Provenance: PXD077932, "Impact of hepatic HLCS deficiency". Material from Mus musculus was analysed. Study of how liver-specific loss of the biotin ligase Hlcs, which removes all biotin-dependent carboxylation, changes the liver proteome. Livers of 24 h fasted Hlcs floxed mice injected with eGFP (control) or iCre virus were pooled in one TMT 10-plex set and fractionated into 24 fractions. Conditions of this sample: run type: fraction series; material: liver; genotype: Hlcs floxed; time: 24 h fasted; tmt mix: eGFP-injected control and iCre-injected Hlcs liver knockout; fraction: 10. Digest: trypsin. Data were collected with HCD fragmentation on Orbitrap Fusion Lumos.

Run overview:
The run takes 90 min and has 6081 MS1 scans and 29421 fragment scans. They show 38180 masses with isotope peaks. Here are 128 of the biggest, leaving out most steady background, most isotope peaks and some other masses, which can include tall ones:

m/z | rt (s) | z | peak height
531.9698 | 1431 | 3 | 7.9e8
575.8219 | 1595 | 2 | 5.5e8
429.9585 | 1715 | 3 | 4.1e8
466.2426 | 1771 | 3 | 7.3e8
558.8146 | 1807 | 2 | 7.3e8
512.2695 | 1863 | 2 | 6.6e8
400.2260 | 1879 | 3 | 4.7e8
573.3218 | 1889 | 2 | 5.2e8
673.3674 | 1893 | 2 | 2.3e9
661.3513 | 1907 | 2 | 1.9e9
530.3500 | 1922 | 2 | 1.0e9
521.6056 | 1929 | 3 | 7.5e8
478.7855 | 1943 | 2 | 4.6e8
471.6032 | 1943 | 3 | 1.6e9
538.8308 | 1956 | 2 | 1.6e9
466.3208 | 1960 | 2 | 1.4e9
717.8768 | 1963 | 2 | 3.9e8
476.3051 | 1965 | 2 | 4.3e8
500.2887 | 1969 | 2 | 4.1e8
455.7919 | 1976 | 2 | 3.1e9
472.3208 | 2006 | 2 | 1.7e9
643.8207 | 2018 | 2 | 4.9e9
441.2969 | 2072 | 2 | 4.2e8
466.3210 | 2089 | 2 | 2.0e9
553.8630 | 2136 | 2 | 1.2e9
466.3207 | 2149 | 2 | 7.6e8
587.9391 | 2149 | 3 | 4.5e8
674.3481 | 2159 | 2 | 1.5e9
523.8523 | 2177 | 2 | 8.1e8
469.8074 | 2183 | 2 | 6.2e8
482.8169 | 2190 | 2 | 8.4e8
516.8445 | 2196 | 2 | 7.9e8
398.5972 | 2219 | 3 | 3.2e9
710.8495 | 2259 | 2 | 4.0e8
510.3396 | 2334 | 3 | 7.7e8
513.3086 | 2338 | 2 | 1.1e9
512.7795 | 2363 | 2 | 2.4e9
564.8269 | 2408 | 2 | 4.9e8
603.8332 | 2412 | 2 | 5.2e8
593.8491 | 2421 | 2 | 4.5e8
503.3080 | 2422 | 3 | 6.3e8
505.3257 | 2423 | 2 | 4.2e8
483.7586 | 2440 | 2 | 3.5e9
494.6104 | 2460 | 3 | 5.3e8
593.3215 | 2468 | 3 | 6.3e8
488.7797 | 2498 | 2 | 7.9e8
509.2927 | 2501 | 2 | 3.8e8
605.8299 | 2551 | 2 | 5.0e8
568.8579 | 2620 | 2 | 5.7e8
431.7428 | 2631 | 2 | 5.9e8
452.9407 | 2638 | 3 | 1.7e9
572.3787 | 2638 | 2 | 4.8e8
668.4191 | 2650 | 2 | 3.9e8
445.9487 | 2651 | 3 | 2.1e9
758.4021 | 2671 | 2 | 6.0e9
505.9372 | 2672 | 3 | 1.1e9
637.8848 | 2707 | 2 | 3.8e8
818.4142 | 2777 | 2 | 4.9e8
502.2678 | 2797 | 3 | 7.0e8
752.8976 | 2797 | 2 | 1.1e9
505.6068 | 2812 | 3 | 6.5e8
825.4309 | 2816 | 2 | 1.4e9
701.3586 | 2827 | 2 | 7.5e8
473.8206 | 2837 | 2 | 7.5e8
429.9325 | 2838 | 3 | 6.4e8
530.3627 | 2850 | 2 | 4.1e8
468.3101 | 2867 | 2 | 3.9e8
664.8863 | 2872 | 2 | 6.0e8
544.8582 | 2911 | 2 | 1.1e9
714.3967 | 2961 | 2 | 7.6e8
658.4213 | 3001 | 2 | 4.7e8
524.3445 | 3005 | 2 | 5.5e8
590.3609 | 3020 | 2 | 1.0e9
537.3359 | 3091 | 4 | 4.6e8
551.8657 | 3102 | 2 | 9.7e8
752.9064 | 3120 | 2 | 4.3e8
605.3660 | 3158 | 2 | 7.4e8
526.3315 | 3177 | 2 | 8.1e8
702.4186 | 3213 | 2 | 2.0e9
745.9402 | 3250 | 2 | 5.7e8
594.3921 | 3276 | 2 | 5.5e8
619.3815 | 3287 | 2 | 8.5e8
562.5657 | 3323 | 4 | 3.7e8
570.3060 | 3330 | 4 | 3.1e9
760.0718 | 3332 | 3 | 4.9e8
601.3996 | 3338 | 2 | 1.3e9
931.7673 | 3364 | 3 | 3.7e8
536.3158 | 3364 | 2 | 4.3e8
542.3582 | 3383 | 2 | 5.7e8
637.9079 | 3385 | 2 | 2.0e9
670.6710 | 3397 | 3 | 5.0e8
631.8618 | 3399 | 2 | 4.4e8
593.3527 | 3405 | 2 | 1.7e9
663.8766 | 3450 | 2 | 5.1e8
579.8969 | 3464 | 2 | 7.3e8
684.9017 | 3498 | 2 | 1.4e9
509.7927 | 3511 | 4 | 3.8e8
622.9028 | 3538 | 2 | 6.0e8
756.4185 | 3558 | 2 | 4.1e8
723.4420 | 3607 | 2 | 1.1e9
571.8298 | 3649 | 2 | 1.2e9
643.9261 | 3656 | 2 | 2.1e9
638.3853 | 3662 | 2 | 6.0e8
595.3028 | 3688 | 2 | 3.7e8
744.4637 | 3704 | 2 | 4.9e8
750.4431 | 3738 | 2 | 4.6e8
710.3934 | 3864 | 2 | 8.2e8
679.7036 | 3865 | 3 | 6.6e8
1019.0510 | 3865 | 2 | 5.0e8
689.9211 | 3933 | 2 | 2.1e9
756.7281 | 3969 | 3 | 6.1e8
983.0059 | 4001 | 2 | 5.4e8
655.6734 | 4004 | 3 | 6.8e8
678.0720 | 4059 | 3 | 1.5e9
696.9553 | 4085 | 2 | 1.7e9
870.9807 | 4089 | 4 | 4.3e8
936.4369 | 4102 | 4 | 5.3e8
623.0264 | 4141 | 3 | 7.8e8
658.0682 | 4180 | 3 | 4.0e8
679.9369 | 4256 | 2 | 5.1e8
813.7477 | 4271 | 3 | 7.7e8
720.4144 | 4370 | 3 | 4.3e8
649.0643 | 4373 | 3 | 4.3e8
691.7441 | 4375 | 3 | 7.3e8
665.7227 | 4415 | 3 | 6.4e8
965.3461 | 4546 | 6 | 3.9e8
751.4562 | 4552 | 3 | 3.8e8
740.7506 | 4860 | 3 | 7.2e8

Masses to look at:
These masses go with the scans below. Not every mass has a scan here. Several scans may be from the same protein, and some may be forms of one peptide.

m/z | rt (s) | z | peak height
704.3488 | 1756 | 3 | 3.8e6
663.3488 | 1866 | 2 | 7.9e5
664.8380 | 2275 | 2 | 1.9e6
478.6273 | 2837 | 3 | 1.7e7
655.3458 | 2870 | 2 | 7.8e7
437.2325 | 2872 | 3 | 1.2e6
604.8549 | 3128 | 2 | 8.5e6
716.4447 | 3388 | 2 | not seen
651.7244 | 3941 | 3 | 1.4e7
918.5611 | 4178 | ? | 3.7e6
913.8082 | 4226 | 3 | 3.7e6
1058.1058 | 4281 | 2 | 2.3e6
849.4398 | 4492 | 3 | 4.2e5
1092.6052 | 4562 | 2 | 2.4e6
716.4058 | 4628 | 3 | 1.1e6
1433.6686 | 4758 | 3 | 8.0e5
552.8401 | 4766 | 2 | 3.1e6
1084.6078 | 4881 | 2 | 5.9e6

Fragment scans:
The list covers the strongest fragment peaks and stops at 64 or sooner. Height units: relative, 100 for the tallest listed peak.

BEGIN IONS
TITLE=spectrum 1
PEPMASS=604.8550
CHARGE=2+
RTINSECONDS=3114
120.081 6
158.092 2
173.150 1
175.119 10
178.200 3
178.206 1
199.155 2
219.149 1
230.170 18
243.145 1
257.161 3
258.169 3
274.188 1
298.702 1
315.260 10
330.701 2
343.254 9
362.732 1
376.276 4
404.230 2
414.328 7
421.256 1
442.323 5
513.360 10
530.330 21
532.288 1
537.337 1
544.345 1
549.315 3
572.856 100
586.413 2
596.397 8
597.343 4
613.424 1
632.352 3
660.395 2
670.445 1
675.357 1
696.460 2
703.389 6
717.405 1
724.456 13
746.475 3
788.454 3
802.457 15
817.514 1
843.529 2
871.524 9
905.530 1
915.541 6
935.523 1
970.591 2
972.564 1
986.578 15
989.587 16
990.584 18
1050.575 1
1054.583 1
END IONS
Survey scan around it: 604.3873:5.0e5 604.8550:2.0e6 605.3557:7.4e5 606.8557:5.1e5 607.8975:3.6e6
Ranking:
  [TMT6plex]-IVAM[Oxidation]QFVR (confidence 0.99)
Interpreted peaks: 120.081 immonium F, 158.092 y1-NH3, 175.119 y1, 230.170 tag ion, 257.161 y2-NH3, 274.188 y2, 315.260 a1, 343.254 b1, 404.230 y3-NH3, 414.328 a2, 421.256 y3, 442.323 b2, 513.360 b3, 532.288 y4-NH3, 549.315 y4, 572.856 p-CH4SO 2+, 596.397 b4-CH4SO, 632.352 y5-CH4SO, 660.395 b4, 703.389 y6-CH4SO, 724.456 b5-CH4SO, 788.454 b5, 802.457 y7-CH4SO, 871.524 b6-CH4SO, 935.523 b6, 970.591 b7-CH4SO

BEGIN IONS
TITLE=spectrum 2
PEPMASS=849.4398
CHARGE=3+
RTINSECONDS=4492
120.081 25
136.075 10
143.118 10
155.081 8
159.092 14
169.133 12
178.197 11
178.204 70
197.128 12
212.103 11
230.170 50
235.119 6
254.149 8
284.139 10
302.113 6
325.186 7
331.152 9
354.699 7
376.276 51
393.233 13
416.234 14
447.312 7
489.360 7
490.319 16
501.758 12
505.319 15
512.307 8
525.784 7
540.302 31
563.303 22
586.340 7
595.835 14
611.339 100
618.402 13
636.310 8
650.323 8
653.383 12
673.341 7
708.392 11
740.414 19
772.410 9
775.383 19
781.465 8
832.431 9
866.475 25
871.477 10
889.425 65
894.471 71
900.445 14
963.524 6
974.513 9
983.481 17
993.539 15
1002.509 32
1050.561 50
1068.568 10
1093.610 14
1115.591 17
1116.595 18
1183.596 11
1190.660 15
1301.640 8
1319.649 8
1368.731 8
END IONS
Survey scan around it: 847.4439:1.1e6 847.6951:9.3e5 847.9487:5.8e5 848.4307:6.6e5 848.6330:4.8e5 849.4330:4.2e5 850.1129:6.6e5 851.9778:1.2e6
Ranking:
  [TMT6plex]-ADFPDNILIASIM[Oxidation]C[Carbamidomethyl]SYNK[TMT6plex] (confidence 0.99)
Interpreted peaks: 120.081 immonium F, 136.075 immonium Y, 230.170 tag ion, 376.276 y1, 416.234 b2, 490.319 y2, 563.303 b3, 653.383 y3, 740.414 y4, 775.383 b5, 889.425 b6, 900.445 y5, 974.513 a7, 983.481 y6-CH4SO, 1002.509 b7, 1115.591 b8, 1116.595 b8 isotope, 1183.596 y8-CH4SO, 1368.731 b11-H2O

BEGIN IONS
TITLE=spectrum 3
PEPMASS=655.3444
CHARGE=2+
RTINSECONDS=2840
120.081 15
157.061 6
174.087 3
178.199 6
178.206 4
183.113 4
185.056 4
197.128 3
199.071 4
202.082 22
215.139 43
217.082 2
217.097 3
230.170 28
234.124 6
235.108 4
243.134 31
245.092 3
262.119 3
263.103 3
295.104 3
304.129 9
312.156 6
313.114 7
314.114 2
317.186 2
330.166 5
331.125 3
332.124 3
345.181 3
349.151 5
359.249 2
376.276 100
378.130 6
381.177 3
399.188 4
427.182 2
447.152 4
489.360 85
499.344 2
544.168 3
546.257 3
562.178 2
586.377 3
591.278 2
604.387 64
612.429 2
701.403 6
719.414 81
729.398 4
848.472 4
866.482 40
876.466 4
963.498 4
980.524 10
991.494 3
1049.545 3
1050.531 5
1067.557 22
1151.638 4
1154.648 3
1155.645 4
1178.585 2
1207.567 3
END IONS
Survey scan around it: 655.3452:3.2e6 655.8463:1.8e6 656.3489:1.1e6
Ranking:
  LESNFDDIK[TMT6plex] (confidence 0.99)
Interpreted peaks: 120.081 immonium F, 174.087 int SN-CO, 199.071 int ES-H2O, 202.082 int SN, 215.139 a2, 217.082 int ES, 230.170 tag ion, 234.124 int NF-CO, 235.108 int FD-CO, 243.134 b2, 262.119 int NF, 263.103 int FD, 312.156 b3-H2O, 313.114 int ESN-H2O, 330.166 b3, 331.125 int ESN, 349.151 int SNF, 359.249 y1-NH3, 376.276 y1, 378.130 int FDD, 427.182 b4-NH3, 489.360 y2, 586.377 y3-H2O, 591.278 b5, 604.387 y3, 701.403 y4-H2O, 719.414 y4, 848.472 y5-H2O, 866.482 y5, 963.498 y6-NH3, 980.524 y6, 1049.545 y7-H2O, 1050.531 y7-NH3, 1067.557 y7, 1178.585 y8-H2O

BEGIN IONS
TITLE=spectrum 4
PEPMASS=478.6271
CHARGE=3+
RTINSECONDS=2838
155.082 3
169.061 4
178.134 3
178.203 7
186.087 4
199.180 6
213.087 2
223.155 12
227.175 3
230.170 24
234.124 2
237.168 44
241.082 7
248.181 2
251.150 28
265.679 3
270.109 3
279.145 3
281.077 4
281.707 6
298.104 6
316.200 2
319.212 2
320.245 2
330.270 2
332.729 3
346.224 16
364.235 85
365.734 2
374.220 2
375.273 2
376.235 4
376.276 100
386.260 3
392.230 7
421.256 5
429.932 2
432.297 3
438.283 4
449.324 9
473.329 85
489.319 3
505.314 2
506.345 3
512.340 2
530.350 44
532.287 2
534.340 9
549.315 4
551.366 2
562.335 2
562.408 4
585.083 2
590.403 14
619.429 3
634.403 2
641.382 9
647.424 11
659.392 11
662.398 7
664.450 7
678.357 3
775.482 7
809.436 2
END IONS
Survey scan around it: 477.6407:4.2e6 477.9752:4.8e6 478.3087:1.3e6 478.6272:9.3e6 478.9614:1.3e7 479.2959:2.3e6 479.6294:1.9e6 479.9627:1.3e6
Ranking:
  ILHLLGQEGPK[TMT6plex] (confidence 0.99)
Interpreted peaks: 155.082 int GP, 186.087 int GQ, 199.180 a2, 223.155 int LH-CO, 227.175 b2, 230.170 tag ion, 237.168 y2 2+, 251.150 int LH, 265.679 y3 2+, 346.224 b3-H2O, 364.235 b3, 376.276 y1, 421.256 int HLLG, 473.329 y2, 512.340 y3-H2O, 530.350 y3, 562.408 a5, 590.403 b5, 619.429 a6, 641.382 y4-H2O, 647.424 b6, 659.392 y4, 775.482 b7

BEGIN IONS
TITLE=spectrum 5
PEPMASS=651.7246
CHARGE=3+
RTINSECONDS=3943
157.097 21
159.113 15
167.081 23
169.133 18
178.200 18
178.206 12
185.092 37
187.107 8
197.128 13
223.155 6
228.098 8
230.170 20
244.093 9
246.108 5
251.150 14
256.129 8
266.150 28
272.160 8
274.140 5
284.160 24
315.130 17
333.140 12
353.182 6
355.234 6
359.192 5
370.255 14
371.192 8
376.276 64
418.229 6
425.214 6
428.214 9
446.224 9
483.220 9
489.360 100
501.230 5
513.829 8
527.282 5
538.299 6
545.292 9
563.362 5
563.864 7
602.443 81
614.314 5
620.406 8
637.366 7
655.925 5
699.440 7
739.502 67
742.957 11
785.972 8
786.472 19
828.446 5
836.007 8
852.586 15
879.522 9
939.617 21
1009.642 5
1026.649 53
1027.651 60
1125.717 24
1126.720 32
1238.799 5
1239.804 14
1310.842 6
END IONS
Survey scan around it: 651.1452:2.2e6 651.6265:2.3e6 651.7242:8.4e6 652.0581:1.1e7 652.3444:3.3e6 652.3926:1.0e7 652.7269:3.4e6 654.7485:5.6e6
Ranking:
  VPSVSSSALVSSLHLLK[TMT6plex] (confidence 0.99)
Interpreted peaks: 157.097 int PS-CO, 159.113 int SV-CO, 167.081 int PS-H2O, 169.133 a2, 185.092 int PS, 187.107 int SV, 197.128 b2, 223.155 int LH-CO, 228.098 int SSA-H2O, 230.170 tag ion, 246.108 int SSA, 251.150 int LH, 256.129 int SVS-H2O, 266.150 b3-H2O, 272.160 int SAL, 274.140 int SVS, 284.160 b3, 333.140 int SSSA, 359.192 int SSAL, 370.255 y4 2+, 371.192 int PSVS, 376.276 y1, 425.214 int SSLH, 489.360 y2, 513.829 y7 2+, 563.362 y8 2+, 602.443 y3, 739.502 y4, 785.972 y13 2+, 828.446 b9, 852.586 y5, 939.617 y6, 1026.649 y7, 1027.651 y7 isotope, 1125.717 y8, 1126.720 y8 isotope, 1238.799 y9

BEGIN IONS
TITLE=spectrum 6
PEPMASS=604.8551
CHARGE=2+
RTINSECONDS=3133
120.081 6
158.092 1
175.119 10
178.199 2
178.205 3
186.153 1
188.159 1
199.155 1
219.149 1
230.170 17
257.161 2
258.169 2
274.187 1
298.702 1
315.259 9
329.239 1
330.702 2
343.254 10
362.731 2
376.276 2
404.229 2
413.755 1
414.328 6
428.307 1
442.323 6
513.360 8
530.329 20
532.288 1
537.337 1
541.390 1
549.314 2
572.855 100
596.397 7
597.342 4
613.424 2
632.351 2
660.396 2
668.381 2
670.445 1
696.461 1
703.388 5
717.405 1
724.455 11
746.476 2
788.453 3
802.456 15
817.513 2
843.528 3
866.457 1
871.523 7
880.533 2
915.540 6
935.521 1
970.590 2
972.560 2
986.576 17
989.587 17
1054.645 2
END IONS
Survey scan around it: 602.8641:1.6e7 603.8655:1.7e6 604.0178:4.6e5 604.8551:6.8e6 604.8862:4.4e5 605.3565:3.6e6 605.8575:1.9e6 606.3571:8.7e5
The same precursor as scan 1 and at about the same time. Recurring here: scan 1's b2, b3, b4, b5, b6, y1, y2 and y4.
Ranking:
  [TMT6plex]-IVAM[Oxidation]QFVR (confidence 0.99)
Interpreted peaks: 120.081 immonium F, 158.092 y1-NH3, 175.119 y1, 230.170 tag ion, 257.161 y2-NH3, 274.187 y2, 315.259 a1, 343.254 b1, 404.229 y3-NH3, 414.328 a2, 442.323 b2, 513.360 b3, 532.288 y4-NH3, 549.314 y4, 572.855 p-CH4SO 2+, 596.397 b4-CH4SO, 632.351 y5-CH4SO, 660.396 b4, 703.388 y6-CH4SO, 724.455 b5-CH4SO, 788.453 b5, 802.456 y7-CH4SO, 866.457 y7, 871.523 b6-CH4SO, 935.521 b6, 970.590 b7-CH4SO

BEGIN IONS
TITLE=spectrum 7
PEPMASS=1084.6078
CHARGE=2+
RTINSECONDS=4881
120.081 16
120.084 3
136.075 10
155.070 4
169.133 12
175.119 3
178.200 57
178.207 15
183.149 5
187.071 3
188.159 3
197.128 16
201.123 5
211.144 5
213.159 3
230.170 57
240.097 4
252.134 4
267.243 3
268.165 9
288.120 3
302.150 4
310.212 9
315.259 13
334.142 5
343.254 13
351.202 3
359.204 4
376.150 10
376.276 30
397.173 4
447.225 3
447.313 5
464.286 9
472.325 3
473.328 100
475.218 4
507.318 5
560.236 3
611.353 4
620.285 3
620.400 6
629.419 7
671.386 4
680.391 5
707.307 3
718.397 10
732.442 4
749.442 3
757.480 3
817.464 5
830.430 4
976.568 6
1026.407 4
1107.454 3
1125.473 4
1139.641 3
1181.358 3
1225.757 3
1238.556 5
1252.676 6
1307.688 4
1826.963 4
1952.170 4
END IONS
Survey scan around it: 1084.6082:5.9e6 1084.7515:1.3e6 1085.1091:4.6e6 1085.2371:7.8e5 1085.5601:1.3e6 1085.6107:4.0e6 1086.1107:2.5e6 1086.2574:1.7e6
Ranking:
  [TMT6plex]-LPYDVVNFEIELMK[TMT6plex] (confidence 0.99)
Interpreted peaks: 120.081 immonium F, 136.075 immonium Y, 230.170 tag ion, 315.259 a1, 343.254 b1, 376.276 y1, 507.318 y2, 620.400 y3, 718.397 b4, 749.442 y4, 817.464 b5, 1252.676 y8

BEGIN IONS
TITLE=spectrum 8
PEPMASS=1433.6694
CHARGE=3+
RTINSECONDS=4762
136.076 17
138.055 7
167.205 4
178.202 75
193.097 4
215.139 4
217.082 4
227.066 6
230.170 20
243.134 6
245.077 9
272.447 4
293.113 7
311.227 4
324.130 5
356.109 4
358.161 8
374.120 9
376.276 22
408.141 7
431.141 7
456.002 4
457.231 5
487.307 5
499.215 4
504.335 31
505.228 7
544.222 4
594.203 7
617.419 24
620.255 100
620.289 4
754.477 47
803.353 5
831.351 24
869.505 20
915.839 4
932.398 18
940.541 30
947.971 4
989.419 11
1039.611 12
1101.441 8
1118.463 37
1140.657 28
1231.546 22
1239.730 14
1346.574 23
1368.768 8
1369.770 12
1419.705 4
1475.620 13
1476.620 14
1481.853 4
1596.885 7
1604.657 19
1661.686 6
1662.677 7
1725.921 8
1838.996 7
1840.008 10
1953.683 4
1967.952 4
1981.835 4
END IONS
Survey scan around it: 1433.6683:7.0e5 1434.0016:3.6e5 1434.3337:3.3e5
Ranking:
  [TMT6plex]-DC[Carbamidomethyl]DPNTGEIDEEGYEDEYVLEDLEVTVADHIQK[TMT6plex] at M+1 (confidence 0.99)
Interpreted peaks: 136.076 immonium Y, 215.139 int EI-CO, 217.082 int DE-CO, 227.066 int DE-H2O, 230.170 tag ion, 243.134 int EI, 245.077 int DE, 293.113 int YE, 324.130 int ADH, 356.109 int DEE-H2O, 358.161 int EID, 374.120 int DEE, 376.276 y1, 408.141 int YED, 431.141 int DEEG, 457.231 int VLED, 487.307 y2-NH3, 499.215 int PNTGE, 504.335 y2, 505.228 b2, 617.419 y3, 620.255 b3, 754.477 y4, 803.353 a5, 831.351 b5, 869.505 y5, 932.398 b6, 940.541 y6, 989.419 b7, 1039.611 y7, 1101.441 b8-NH3, 1118.463 b8, 1140.657 y8, 1231.546 b9, 1239.730 y9, 1346.574 b10, 1368.768 y10, 1369.770 y10 isotope, 1475.620 b11, 1476.620 b11 isotope, 1481.853 y11, 1596.885 y12, 1604.657 b12, 1661.686 b13, 1662.677 b13 isotope, 1725.921 y13, 1838.996 y14, 1840.008 y14 isotope

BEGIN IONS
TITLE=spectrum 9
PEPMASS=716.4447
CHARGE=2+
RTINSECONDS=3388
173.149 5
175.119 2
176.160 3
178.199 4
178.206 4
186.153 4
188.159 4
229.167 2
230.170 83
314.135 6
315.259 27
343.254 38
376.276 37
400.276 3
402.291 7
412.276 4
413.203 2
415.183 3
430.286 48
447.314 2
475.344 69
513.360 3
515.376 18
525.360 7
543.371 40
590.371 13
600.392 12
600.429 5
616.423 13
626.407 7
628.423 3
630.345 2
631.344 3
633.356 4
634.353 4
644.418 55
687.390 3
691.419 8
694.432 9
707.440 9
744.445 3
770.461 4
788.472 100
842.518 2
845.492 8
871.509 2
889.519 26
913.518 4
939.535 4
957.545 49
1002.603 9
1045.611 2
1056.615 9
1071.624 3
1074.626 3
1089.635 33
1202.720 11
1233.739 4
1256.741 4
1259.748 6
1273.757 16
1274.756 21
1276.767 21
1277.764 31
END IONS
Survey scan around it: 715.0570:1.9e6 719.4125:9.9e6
Ranking:
  [TMT6plex]-LSLTPTDVK[TMT6plex] (confidence 0.99)
Interpreted peaks: 230.170 tag ion, 314.135 int PTD, 315.259 a1, 343.254 b1, 376.276 y1, 402.291 a2, 412.276 b2-H2O, 413.203 int PTDV, 415.183 int TPTD, 430.286 b2, 475.344 y2, 515.376 a3, 525.360 b3-H2O, 543.371 b3, 590.371 y3, 616.423 a4, 626.407 b4-H2O, 644.418 b4, 691.419 y4, 707.440 p-H2O 2+, 770.461 y5-H2O, 788.472 y5, 842.518 b6, 871.509 y6-H2O, 889.519 y6, 939.535 b7-H2O, 957.545 b7, 1002.603 y7, 1056.615 b8, 1071.624 y8-H2O, 1089.635 y8

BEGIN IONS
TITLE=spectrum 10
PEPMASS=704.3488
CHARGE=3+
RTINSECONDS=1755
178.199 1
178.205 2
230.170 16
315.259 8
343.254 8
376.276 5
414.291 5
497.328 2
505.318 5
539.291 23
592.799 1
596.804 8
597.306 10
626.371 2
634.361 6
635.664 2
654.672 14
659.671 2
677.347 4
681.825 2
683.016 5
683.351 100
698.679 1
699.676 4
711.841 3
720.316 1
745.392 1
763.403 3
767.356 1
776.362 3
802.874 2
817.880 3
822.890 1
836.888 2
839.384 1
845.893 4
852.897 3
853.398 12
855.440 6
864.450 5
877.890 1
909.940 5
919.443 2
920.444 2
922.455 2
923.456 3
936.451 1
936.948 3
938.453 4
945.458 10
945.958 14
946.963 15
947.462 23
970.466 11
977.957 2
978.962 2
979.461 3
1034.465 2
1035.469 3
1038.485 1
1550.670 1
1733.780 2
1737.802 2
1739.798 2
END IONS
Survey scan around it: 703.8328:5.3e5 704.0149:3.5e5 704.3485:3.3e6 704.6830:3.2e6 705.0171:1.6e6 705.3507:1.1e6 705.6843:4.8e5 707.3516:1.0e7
Ranking:
  [TMT6plex]-IAM[Oxidation]ENDDGRTEEEK[TMT6plex] (confidence 0.99)
Interpreted peaks: 230.170 tag ion, 315.259 a1, 343.254 b1, 376.276 y1, 414.291 b2, 497.328 b3-CH4SO, 505.318 y2, 539.291 y7 2+, 596.804 y8 2+, 597.306 y8 2+ isotope, 626.371 b4-CH4SO, 634.361 y3, 683.016 p-CH4SO 3+, 698.679 p-NH3 3+, 745.392 y4-H2O, 763.403 y4, 855.440 b6-CH4SO, 864.450 y5, 919.443 b6, 970.466 b7-CH4SO, 1034.465 b7, 1035.469 b7 isotope

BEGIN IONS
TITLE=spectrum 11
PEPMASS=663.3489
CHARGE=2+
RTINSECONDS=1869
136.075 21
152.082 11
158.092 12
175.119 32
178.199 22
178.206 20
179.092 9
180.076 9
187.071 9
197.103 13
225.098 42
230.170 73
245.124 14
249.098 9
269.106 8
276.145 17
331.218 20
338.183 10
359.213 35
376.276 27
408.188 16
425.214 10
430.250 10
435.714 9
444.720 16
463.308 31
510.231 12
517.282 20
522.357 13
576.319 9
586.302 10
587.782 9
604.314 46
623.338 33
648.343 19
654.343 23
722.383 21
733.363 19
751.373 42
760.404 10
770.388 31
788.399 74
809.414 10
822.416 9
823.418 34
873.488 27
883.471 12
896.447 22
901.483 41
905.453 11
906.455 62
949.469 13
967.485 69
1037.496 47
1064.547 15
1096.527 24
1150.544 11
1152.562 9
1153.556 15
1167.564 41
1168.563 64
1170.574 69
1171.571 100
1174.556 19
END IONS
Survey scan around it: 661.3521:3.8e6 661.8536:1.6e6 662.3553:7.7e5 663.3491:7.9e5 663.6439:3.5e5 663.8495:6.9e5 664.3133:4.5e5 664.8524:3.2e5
Ranking:
  [TMT6plex]-EASSPSIYSR (confidence 0.99)
Interpreted peaks: 136.075 immonium Y, 158.092 y1-NH3, 175.119 y1, 230.170 tag ion, 245.124 y2-NH3, 331.218 a1, 359.213 b1, 408.188 y3-NH3, 425.214 y3, 430.250 b2, 517.282 b3, 576.319 a4, 586.302 b4-H2O, 604.314 b4, 654.343 p-H2O 2+, 722.383 y6, 760.404 a6, 770.388 b6-H2O, 788.399 b6, 809.414 y7, 873.488 a7, 883.471 b7-H2O, 896.447 y8, 901.483 b7, 949.469 y9-H2O, 967.485 y9, 1064.547 b8

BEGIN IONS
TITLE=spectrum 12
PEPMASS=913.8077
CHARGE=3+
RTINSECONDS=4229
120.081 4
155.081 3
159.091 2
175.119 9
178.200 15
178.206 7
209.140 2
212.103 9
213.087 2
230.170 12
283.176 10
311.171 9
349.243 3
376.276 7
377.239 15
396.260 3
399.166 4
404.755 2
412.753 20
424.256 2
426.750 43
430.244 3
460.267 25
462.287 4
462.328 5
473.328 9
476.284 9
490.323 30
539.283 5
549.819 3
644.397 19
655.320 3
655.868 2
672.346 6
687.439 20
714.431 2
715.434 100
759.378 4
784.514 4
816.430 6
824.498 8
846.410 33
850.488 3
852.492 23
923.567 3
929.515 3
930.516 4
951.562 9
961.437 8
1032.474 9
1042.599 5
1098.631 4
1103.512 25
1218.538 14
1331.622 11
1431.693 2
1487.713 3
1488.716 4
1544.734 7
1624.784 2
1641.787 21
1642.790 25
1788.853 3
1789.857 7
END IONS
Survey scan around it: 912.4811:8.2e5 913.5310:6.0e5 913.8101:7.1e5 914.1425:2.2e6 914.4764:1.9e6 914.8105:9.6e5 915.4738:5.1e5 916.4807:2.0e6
Ranking:
  [TMT6plex]-FLPGAHVFPGGVLDAADSSPDWVR (confidence 0.99)
Interpreted peaks: 120.081 immonium F, 155.081 int PG, 159.091 immonium W, 175.119 y1, 212.103 int PGG, 213.087 int PD, 230.170 tag ion, 311.171 int PGGV, 349.243 a1, 377.239 b1, 399.166 int PDW, 424.256 int PGGVL, 426.750 b6 2+, 460.267 y3, 462.328 a2, 476.284 b7 2+, 490.323 b2, 539.283 int PGGVLD, 549.819 b8 2+, 644.397 b4, 655.320 y5-NH3, 672.346 y5, 687.439 a5, 715.434 b5, 759.378 y6, 824.498 a6, 846.410 y7, 852.492 b6, 923.567 a7, 951.562 b7, 961.437 y8, 1032.474 y9, 1098.631 b8, 1103.512 y10, 1218.538 y11, 1331.622 y12, 1487.713 y14, 1488.716 y14 isotope, 1544.734 y15, 1641.787 y16, 1642.790 y16 isotope, 1788.853 y17, 1789.857 y17 isotope

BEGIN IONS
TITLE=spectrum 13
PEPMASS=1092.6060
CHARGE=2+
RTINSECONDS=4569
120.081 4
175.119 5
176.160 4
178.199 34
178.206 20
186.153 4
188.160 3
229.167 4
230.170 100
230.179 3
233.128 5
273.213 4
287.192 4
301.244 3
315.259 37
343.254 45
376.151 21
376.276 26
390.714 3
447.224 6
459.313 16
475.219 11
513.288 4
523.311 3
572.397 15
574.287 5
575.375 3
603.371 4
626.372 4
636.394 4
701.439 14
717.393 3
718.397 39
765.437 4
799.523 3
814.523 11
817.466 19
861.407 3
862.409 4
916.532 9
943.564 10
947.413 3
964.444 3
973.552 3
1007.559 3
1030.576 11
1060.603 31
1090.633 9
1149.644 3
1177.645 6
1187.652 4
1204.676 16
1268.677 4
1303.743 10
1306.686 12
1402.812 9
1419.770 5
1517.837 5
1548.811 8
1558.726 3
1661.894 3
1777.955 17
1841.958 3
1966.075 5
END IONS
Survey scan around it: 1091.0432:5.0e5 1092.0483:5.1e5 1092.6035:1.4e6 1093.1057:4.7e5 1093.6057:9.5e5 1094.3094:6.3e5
Compared with scan 7, this peptide measures about 16.00 Da heavier. The peaks in common include scan 7's b1, b4, b5 and y1. Moved by the same mass: that scan's y2 to 523.311, y3 to 636.394, y4 to 765.437, y8 to 1268.677.
Ranking:
  [TMT6plex]-LPYDVVNFEIELM[Oxidation]K[TMT6plex] (confidence 0.99)
Interpreted peaks: 120.081 immonium F, 230.170 tag ion, 315.259 a1, 343.254 b1, 376.151 int PYD, 376.276 y1, 459.313 y2-CH4SO, 475.219 int PYDV, 523.311 y2, 572.397 y3-CH4SO, 574.287 int PYDVV, 575.375 a3, 603.371 b3, 636.394 y3, 701.439 y4-CH4SO, 718.397 b4, 765.437 y4, 814.523 y5-CH4SO, 817.466 b5, 916.532 b6, 943.564 y6-CH4SO, 1007.559 y6, 1030.576 b7, 1060.603 p-CH4SO 2+, 1090.633 y7-CH4SO, 1149.644 a8, 1177.645 b8, 1204.676 y8-CH4SO, 1268.677 y8, 1303.743 y9-CH4SO, 1306.686 b9, 1402.812 y10-CH4SO, 1419.770 b10, 1517.837 y11-CH4SO, 1548.811 b11, 1661.894 b12, 1777.955 y13-CH4SO, 1841.958 y13

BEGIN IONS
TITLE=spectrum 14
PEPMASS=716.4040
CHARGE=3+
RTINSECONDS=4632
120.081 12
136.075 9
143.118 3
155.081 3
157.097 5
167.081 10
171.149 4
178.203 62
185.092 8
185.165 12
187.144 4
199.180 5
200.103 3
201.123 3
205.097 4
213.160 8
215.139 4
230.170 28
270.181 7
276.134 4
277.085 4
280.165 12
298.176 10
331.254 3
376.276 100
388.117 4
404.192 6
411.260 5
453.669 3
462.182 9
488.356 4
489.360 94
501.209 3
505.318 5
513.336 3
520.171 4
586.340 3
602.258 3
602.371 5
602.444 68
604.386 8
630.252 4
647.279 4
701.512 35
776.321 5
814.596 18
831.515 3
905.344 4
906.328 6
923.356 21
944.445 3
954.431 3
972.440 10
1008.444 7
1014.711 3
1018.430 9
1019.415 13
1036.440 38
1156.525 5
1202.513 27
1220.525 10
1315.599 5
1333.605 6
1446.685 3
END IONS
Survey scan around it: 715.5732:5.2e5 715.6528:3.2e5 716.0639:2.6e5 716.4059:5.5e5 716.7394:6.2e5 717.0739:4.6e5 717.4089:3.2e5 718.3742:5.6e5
Ranking:
  FGAQNEEM[Oxidation]LPSILVLLK[TMT6plex] (confidence 0.99)
Interpreted peaks: 120.081 immonium F, 157.097 int PS-CO, 167.081 int PS-H2O, 185.092 int PS, 185.165 int LV-CO, 200.103 int AQ, 201.123 int SI, 205.097 b2, 213.160 int LV, 230.170 tag ion, 276.134 b3, 277.085 int EM[Oxidation], 280.165 int LPS-H2O, 298.176 int LPS, 376.276 y1, 404.192 b4, 411.260 int LPSI, 489.360 y2, 501.209 b5-NH3, 520.171 int NEEM[Oxidation], 602.444 y3, 630.252 b6-NH3, 647.279 b6, 701.512 y4, 776.321 b7, 814.596 y5, 905.344 b8-H2O, 906.328 b8-NH3, 923.356 b8, 972.440 b9-CH4SO, 1008.444 a9, 1014.711 y7, 1018.430 b9-H2O, 1019.415 b9-NH3, 1036.440 b9, 1156.525 b11-CH4SO, 1202.513 b11-H2O, 1220.525 b11, 1315.599 b12-H2O, 1333.605 b12, 1446.685 b13

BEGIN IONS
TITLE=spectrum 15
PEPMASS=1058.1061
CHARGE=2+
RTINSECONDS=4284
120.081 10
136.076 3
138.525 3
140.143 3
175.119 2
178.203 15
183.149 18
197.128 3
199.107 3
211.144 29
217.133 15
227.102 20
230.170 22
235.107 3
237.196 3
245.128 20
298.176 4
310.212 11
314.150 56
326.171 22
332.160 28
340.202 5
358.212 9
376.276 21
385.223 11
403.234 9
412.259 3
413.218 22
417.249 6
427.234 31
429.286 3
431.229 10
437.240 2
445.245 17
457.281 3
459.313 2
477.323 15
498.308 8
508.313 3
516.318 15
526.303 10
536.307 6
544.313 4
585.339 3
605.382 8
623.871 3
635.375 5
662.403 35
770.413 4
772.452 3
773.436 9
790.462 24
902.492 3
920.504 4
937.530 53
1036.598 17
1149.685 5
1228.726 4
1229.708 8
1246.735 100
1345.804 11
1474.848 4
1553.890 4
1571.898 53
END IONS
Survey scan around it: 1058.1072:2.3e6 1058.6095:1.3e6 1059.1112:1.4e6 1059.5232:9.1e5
Ranking:
  IPFSVPEVPLVFQGQTK[TMT6plex] (confidence 0.99)
Interpreted peaks: 120.081 immonium F, 183.149 a2, 197.128 int VP, 199.107 int PE-CO, 211.144 b2, 217.133 int PF-CO, 227.102 int PE, 230.170 tag ion, 235.107 int FS, 245.128 int PF, 310.212 int VPL, 314.150 int PFS-H2O, 326.171 int VPE, 332.160 int PFS, 340.202 b3-H2O, 358.212 b3, 376.276 y1, 417.249 a4, 427.234 b4-H2O, 431.229 int PFSV, 445.245 b4, 457.281 int PLVF, 459.313 y2-H2O, 477.323 y2, 516.318 a5, 526.303 b5-H2O, 536.307 int PEVPL, 544.313 b5, 585.339 int PLVFQ, 605.382 y3, 623.871 y9 2+, 635.375 int PEVPLV, 662.403 y4, 770.413 b7, 772.452 y5-H2O, 773.436 y5-NH3, 790.462 y5, 920.504 y6-NH3, 937.530 y6, 1036.598 y7, 1149.685 y8, 1228.726 y9-H2O, 1229.708 y9-NH3, 1246.735 y9, 1345.804 y10, 1474.848 y11, 1553.890 y12-H2O, 1571.898 y12

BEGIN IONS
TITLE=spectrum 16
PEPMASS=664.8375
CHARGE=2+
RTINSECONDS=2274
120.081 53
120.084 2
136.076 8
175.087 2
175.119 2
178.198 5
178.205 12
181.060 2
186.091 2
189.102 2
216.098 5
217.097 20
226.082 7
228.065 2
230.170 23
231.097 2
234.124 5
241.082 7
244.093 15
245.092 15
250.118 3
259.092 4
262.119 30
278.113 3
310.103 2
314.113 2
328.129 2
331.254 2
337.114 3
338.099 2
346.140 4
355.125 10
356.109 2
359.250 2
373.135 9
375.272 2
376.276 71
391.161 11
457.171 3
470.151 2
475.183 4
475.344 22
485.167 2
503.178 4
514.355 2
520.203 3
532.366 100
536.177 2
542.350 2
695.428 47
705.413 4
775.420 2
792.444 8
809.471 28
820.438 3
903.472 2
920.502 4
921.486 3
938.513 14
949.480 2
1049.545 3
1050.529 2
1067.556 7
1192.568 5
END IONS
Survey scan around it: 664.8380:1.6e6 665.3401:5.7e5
Ranking:
  FNEENYGVK[TMT6plex] (confidence 0.99)
Interpreted peaks: 120.081 immonium F, 136.076 immonium Y, 216.098 int NE-CO, 226.082 int NE-H2O, 230.170 tag ion, 231.097 int EE-CO, 234.124 a2, 241.082 int EE-H2O, 244.093 int NE, 245.092 b2-NH3, 250.118 int NY-CO, 259.092 int EE, 262.119 b2, 278.113 int NY, 355.125 int NEE-H2O, 359.250 y1-NH3, 373.135 int NEE, 376.276 y1, 391.161 b3, 475.344 y2, 503.178 b4-NH3, 514.355 y3-H2O, 520.203 b4, 532.366 y3, 695.428 y4, 792.444 y5-NH3, 809.471 y5, 920.502 y6-H2O, 921.486 y6-NH3, 938.513 y6, 1049.545 y7-H2O, 1050.529 y7-NH3, 1067.556 y7

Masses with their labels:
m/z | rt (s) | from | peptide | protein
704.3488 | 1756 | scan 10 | [TMT6plex]-IAM[Oxidation]ENDDGRTEEEK[TMT6plex] | Atxn2l
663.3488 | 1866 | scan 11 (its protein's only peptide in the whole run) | [TMT6plex]-EASSPSIYSR | Flt4 (rests on one peptide)
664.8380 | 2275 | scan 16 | FNEENYGVK[TMT6plex] | Atxn2l
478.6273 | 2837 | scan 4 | ILHLLGQEGPK[TMT6plex] | Copg1
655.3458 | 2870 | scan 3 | LESNFDDIK[TMT6plex] | Dpyd
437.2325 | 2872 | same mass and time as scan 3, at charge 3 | LESNFDDIK[TMT6plex] | Dpyd
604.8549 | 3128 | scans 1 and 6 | [TMT6plex]-IVAM[Oxidation]QFVR | Dpyd
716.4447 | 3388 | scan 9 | [TMT6plex]-LSLTPTDVK[TMT6plex] | Atxn2l
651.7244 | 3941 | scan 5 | VPSVSSSALVSSLHLLK[TMT6plex] | Copg1
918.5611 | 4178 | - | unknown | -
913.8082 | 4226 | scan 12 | [TMT6plex]-FLPGAHVFPGGVLDAADSSPDWVR | Nudt19
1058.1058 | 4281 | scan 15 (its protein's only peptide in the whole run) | IPFSVPEVPLVFQGQTK[TMT6plex] | Ifi35 (rests on one peptide)
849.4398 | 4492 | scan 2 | [TMT6plex]-ADFPDNILIASIM[Oxidation]C[Carbamidomethyl]SYNK[TMT6plex] | Dpyd
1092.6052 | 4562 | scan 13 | [TMT6plex]-LPYDVVNFEIELM[Oxidation]K[TMT6plex] | Dpyd
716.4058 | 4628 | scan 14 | FGAQNEEM[Oxidation]LPSILVLLK[TMT6plex] | Copg1
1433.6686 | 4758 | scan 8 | [TMT6plex]-DC[Carbamidomethyl]DPNTGEIDEEGYEDEYVLEDLEVTVADHIQK[TMT6plex] at M+1 | Copg1
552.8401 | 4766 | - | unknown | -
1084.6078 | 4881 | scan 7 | [TMT6plex]-LPYDVVNFEIELMK[TMT6plex] | Dpyd

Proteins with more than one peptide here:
- Scans 1, 2, 3, 6, 7 and 13: 4 peptides of Dihydropyrimidine dehydrogenase [NADP(+)] (Dpyd, Q8CHR6). These scans cover residues 55-63, 236-249, 403-410 and 630-647 of its 1025 residues.
- Scans 4, 5, 8 and 14: 4 peptides of Coatomer subunit gamma-1 (Copg1, Q9QZE5). These scans cover residues 152-168, 455-465, 498-514 and 734-766 of its 874 residues.
- Scans 9, 10 and 16: 3 peptides of Ataxin-2-like protein (Atxn2l, Q7TQH0). These scans cover residues 257-265, 311-324 and 502-510 of its 1049 residues.